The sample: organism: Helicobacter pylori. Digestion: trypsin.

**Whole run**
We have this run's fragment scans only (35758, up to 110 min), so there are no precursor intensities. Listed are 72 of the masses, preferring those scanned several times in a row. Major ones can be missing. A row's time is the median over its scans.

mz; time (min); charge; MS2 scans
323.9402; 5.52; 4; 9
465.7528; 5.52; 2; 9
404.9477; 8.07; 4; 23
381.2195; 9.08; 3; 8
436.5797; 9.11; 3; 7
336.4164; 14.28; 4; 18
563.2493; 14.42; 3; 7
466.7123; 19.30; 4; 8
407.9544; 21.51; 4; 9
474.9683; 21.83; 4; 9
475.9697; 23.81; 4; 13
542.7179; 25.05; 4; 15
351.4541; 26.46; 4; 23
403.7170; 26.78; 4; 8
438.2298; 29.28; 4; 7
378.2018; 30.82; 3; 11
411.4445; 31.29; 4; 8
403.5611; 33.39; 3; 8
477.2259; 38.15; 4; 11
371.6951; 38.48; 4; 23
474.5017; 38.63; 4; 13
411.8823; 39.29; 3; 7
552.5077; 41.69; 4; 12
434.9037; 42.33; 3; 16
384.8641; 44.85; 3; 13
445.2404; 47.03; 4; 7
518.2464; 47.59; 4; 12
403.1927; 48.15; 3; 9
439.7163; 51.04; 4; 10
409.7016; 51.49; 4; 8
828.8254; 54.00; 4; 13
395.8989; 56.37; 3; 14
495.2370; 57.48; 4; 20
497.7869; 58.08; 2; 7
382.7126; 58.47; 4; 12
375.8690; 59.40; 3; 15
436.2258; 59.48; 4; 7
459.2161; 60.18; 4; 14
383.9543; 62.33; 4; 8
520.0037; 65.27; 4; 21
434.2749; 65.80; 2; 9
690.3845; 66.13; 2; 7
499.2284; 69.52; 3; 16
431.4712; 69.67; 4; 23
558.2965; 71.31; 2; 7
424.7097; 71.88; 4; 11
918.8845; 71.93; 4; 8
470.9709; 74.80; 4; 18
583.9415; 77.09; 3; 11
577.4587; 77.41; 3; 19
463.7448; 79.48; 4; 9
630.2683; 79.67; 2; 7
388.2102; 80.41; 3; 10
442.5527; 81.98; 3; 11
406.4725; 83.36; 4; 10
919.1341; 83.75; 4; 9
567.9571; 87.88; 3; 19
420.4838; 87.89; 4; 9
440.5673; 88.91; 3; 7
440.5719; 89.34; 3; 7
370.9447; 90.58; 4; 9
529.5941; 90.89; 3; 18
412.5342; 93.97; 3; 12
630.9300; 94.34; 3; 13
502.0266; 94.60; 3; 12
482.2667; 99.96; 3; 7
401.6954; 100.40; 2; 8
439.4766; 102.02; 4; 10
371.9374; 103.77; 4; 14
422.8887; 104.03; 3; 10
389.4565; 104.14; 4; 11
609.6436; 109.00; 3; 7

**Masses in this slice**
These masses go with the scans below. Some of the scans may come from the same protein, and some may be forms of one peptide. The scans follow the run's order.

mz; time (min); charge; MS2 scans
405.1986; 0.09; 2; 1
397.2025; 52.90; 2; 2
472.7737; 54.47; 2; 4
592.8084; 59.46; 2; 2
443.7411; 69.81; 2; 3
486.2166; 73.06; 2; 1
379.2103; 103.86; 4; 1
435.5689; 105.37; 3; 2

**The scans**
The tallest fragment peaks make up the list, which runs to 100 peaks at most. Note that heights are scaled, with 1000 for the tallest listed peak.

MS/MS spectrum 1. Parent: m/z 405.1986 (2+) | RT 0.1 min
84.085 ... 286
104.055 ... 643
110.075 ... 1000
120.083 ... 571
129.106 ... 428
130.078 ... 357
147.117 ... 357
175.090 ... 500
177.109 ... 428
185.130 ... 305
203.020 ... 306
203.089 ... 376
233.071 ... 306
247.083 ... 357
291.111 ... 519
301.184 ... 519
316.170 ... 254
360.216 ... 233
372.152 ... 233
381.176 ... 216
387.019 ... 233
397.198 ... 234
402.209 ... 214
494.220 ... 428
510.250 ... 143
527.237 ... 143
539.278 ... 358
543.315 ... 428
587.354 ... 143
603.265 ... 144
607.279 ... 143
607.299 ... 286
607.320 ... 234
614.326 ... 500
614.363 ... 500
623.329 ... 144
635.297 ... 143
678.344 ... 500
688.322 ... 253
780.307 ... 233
Putative peptide: MALEM(ox)AK (0.90)
From: 3-oxoacyl-[acyl-carrier-protein] synthase 2 (A0A2Z2P6C6)
Peaks accounted for: 494.220 = y4; 607.320 = y5; 678.344 = y6; 203.089 = b2; 316.170 = b3; 543.315 = y5-CH4SO; 175.090 = a2; 104.055 = immonium M

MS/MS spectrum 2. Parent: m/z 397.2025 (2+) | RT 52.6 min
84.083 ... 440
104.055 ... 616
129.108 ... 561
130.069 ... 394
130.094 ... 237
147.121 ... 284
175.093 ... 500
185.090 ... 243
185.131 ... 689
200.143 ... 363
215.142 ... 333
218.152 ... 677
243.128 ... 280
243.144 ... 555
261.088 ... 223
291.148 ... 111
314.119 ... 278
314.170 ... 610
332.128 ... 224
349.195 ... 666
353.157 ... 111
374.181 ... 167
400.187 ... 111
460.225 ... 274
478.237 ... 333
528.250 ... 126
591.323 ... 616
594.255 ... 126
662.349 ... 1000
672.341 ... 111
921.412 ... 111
Relative to scan 1, the neutral mass is about 15.99 Da lighter. Moved by the same mass: scan 1's y4 to 478.237, y5 to 591.323, y6 to 662.349.
Putative peptide: MALEMAK (0.99)
From: 3-oxoacyl-[acyl-carrier-protein] synthase 2 (A0A2Z2P6C6)
Peaks accounted for: 218.152 = y2; 349.195 = y3; 478.237 = y4; 591.323 = y5; 662.349 = y6; 200.143 = y2-H2O; 460.225 = y4-H2O; 175.093 = a2; 185.131 = int. AL; 374.181 = int. LEM; 84.083 = immonium K-NH3; 104.055 = immonium M

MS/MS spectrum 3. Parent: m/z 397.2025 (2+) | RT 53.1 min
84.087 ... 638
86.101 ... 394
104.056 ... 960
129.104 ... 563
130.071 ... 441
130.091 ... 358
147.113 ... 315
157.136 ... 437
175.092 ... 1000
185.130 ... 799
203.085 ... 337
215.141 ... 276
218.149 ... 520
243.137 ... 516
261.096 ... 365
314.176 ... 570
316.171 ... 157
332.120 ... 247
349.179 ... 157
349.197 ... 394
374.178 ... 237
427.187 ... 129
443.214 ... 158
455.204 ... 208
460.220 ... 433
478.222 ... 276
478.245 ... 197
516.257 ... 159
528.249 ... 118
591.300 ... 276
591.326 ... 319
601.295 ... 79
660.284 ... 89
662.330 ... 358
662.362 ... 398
Same precursor as scan 2. Recurring here: that scan's y2, y3, y4, y5 and y6.
Putative peptide: MALEMAK (0.99)
From: 3-oxoacyl-[acyl-carrier-protein] synthase 2 (A0A2Z2P6C6)
Peaks accounted for: 147.113 = y1; 218.149 = y2; 349.197 = y3; 478.245 = y4; 591.326 = y5; 662.362 = y6; 203.085 = b2; 316.171 = b3; 129.104 = y1-H2O; 460.220 = y4-H2O; 175.092 = a2; 314.176 = int. ALE; 374.178 = int. LEM; 104.056 = immonium M

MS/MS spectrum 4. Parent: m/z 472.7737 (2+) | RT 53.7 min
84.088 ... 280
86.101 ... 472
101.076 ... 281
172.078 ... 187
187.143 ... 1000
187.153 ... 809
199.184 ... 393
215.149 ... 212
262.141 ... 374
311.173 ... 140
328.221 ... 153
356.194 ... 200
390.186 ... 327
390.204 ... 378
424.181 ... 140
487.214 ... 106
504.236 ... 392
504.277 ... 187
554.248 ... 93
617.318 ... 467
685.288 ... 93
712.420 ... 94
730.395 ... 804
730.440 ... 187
Putative peptide: TILLNGADK (0.98)
From: 3-oxoacyl-[acyl-carrier-protein] synthase 2 (A0A2Z2P6C6)
Peaks accounted for: 262.141 = y2; 390.204 = y4; 504.236 = y5; 617.318 = y6; 730.395 = y7; 328.221 = b3; 487.214 = y5-NH3; 187.143 = a2

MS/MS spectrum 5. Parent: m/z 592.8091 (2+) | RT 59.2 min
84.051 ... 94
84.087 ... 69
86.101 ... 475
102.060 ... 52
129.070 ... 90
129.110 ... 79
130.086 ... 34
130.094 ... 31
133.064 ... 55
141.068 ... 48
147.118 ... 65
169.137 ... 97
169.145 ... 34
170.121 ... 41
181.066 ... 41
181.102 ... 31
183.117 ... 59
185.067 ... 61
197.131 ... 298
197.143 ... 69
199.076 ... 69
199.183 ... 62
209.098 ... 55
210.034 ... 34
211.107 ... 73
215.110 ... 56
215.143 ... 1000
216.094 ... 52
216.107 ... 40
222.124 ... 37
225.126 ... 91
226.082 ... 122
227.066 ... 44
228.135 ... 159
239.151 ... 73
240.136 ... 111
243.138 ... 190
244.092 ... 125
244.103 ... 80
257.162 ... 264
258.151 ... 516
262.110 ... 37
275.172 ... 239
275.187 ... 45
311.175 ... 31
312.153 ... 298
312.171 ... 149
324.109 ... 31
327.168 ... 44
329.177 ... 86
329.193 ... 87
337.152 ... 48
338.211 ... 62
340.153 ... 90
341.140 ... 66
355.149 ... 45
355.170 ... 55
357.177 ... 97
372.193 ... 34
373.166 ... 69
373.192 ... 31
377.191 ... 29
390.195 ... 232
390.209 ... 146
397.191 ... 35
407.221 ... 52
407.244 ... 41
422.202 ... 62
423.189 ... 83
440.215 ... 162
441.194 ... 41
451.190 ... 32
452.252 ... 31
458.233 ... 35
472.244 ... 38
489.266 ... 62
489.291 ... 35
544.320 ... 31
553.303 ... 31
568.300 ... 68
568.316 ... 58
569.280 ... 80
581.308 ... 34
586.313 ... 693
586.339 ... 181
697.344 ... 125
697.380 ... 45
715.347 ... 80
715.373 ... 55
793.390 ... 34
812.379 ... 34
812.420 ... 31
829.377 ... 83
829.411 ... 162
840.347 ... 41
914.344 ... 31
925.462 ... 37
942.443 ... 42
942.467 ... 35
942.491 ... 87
Putative peptide: ELLNEPVDQK (0.99)
From: Tellurite resistance TerB family protein (BB432_02795, A0AAX0RIP0)
Peaks accounted for: 275.172 = y2; 390.195 = y3; 489.266 = y4; 586.313 = y5; 715.373 = y6; 829.411 = y7; 942.491 = y8; 243.138 = b2; 130.086 = y1-NH3; 257.162 = y2-H2O; 372.193 = y3-H2O; 373.166 = y3-NH3; 472.244 = y4-NH3; 568.316 = y5-H2O; 697.344 = y6-H2O; 812.379 = y7-NH3; 925.462 = y8-NH3; 225.126 = b2-H2O; 338.211 = b3-H2O; 452.252 = b4-H2O; 215.143 = a2; 312.153 = int. PVD; 357.177 = int. LNE; 440.215 = int. NEPV

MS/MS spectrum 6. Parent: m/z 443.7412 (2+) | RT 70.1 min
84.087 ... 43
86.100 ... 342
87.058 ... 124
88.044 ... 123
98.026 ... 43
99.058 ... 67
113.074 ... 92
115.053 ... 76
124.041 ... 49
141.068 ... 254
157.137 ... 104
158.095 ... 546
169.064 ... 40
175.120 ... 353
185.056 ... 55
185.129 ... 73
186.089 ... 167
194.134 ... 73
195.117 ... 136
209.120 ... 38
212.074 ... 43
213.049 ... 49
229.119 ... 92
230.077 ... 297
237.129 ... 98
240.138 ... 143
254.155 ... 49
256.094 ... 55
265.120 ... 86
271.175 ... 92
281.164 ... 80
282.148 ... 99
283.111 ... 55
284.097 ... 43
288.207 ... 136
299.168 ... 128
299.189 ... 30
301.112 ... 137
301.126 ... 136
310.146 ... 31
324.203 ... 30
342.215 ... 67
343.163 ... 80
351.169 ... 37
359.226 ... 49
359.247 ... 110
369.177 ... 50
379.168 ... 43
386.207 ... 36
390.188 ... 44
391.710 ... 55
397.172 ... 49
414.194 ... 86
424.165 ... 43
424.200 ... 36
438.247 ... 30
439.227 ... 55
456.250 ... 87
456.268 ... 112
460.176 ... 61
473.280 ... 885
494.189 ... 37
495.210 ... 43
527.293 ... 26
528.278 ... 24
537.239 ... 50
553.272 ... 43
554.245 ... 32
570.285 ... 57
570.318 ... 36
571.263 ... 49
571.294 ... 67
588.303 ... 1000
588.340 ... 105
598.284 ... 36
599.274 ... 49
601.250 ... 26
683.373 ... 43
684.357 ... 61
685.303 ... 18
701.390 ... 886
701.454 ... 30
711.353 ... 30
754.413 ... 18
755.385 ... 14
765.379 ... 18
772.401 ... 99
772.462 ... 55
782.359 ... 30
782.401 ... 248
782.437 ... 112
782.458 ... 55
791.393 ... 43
Putative peptide: NALDNALR (0.99)
From: Tellurite resistance TerB family protein (BB432_02795, A0AAX0RIP0)
Peaks accounted for: 175.120 = y1; 288.207 = y2; 359.247 = y3; 473.280 = y4; 588.303 = y5; 701.390 = y6; 186.089 = b2; 299.168 = b3; 414.194 = b4; 599.274 = b6; 342.215 = y3-NH3; 456.250 = y4-NH3; 570.285 = y5-H2O; 571.294 = y5-NH3; 683.373 = y6-H2O; 684.357 = y6-NH3; 754.413 = y7-H2O; 281.164 = b3-H2O; 282.148 = b3-NH3; 397.172 = b4-NH3; 158.095 = a2; 271.175 = a3; 185.129 = int. AL; 229.119 = int. LD; 230.077 = int. DN; 301.112 = int. DNA

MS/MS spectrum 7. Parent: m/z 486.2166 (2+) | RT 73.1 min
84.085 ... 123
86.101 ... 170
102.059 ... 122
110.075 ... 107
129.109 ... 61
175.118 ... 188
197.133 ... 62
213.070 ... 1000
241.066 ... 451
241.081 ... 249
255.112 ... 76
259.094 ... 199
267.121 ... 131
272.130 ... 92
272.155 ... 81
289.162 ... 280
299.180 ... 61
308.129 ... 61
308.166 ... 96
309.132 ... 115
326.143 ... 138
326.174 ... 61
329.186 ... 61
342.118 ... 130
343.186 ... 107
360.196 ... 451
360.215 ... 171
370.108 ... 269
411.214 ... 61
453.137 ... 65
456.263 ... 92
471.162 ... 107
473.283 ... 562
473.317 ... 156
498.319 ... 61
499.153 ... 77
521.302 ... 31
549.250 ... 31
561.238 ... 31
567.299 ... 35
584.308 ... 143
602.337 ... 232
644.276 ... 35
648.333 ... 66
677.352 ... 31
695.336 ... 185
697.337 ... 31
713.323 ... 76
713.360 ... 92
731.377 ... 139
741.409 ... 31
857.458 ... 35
Putative peptide: C(pyrocam)PEELANR (0.75); alternatively none of these (0.25)
From: 3-oxoacyl-[acyl-carrier-protein] synthase 2 (A0A2Z2P6C6), if the peptide is right
Peaks accounted for: 175.118 = y1; 289.162 = y2; 360.196 = y3; 473.283 = y4; 602.337 = y5; 731.377 = y6; 241.066 = b2; 370.108 = b3; 499.153 = b4; 272.130 = y2-NH3; 456.263 = y4-NH3; 584.308 = y5-H2O; 713.360 = y6-H2O; 213.070 = a2; 342.118 = a3; 241.081 = int. EE-H2O; 259.094 = int. EE

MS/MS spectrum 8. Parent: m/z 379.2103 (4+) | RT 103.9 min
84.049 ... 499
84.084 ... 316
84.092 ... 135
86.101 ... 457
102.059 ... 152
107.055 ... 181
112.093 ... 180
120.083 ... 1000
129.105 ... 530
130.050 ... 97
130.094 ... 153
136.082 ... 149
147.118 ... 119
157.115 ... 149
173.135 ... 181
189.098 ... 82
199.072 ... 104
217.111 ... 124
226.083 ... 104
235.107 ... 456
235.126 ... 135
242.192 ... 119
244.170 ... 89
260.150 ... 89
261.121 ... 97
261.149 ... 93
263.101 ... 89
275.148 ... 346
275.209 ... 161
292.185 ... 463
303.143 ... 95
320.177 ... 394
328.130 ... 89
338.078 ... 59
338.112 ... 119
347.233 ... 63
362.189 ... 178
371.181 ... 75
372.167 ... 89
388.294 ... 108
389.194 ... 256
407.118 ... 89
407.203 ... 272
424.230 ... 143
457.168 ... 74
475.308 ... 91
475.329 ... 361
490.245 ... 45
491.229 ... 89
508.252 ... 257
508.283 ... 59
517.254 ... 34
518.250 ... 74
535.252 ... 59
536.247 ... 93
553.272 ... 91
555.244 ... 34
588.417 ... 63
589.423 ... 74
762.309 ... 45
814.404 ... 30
Putative peptide: RYSEQDFISLKK (0.99)
From: Tellurite resistance TerB family protein (BB432_02795, A0AAX0RIP0)
Peaks accounted for: 275.209 = y2; 388.294 = y3; 475.329 = y4; 588.417 = y5; 320.177 = b2; 407.203 = b3; 536.247 = b4; 303.143 = b2-NH3; 389.194 = b3-H2O; 762.309 = b6-NH3; 555.244 = b9-NH3²⁺; 508.252 = a4; 120.083 = immonium F

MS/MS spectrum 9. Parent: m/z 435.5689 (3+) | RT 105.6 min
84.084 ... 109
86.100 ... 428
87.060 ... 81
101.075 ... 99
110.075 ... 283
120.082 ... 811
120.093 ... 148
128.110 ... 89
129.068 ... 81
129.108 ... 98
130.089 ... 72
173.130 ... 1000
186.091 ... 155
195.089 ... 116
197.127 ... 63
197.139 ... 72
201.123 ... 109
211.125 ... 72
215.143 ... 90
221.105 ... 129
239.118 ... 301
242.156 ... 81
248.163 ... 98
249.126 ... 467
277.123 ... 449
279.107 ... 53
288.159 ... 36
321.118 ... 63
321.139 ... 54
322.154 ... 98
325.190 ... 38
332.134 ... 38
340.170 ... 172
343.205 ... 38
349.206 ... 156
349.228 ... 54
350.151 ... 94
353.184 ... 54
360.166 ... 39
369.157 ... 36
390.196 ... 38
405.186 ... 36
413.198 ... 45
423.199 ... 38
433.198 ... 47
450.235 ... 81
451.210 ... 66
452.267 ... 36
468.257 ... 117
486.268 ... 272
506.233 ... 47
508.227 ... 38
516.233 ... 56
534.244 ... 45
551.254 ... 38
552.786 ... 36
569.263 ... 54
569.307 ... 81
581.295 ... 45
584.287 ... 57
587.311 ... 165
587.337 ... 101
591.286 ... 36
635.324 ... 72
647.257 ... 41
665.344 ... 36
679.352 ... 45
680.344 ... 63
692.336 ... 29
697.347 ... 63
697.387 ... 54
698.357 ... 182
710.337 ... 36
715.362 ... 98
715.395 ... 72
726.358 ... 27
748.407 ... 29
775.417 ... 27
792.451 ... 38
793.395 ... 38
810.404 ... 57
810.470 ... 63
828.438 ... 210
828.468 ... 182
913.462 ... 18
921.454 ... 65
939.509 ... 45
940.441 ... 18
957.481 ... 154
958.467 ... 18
Putative peptide: SLFEIQTHTTK (0.99)
From: Tellurite resistance TerB family protein (BB432_02795, A0AAX0RIP0)
Peaks accounted for: 248.163 = y2; 349.206 = y3; 486.268 = y4; 587.311 = y5; 715.362 = y6; 828.468 = y7; 552.786 = y9²⁺; 201.123 = b2; 468.257 = y4-H2O; 569.307 = y5-H2O; 698.357 = y6-NH3; 173.130 = a2; 120.082 = immonium F

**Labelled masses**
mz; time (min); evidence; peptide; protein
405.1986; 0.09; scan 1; MALEM(ox)AK; 3-oxoacyl-[acyl-carrier-protein] synthase 2 (A0A2Z2P6C6)
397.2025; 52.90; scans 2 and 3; MALEMAK; 3-oxoacyl-[acyl-carrier-protein] synthase 2 (A0A2Z2P6C6)
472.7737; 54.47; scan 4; TILLNGADK; 3-oxoacyl-[acyl-carrier-protein] synthase 2 (A0A2Z2P6C6)
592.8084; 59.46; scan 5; ELLNEPVDQK; Tellurite resistance TerB family protein (A0AAX0RIP0)
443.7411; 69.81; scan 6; NALDNALR; Tellurite resistance TerB family protein (A0AAX0RIP0)
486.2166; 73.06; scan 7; C(pyrocam)PEELANR (uncertain); 3-oxoacyl-[acyl-carrier-protein] synthase 2 (A0A2Z2P6C6), if the peptide is right
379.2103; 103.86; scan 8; RYSEQDFISLKK; Tellurite resistance TerB family protein (A0AAX0RIP0)
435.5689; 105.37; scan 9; SLFEIQTHTTK; Tellurite resistance TerB family protein (A0AAX0RIP0)

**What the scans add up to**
- Scans 1, 2, 3 and 4: 2 peptides of 3-oxoacyl-[acyl-carrier-protein] synthase 2 (A0A2Z2P6C6). These scans cover residues 181-189 and 290-296 of its 413 residues. Scan 7 may belong here too.
- Scans 5, 6, 8 and 9: 4 peptides of Tellurite resistance TerB family protein (BB432_02795, A0AAX0RIP0). These scans cover residues 75-82, 103-112, 196-206 and 229-240 of its 255 residues.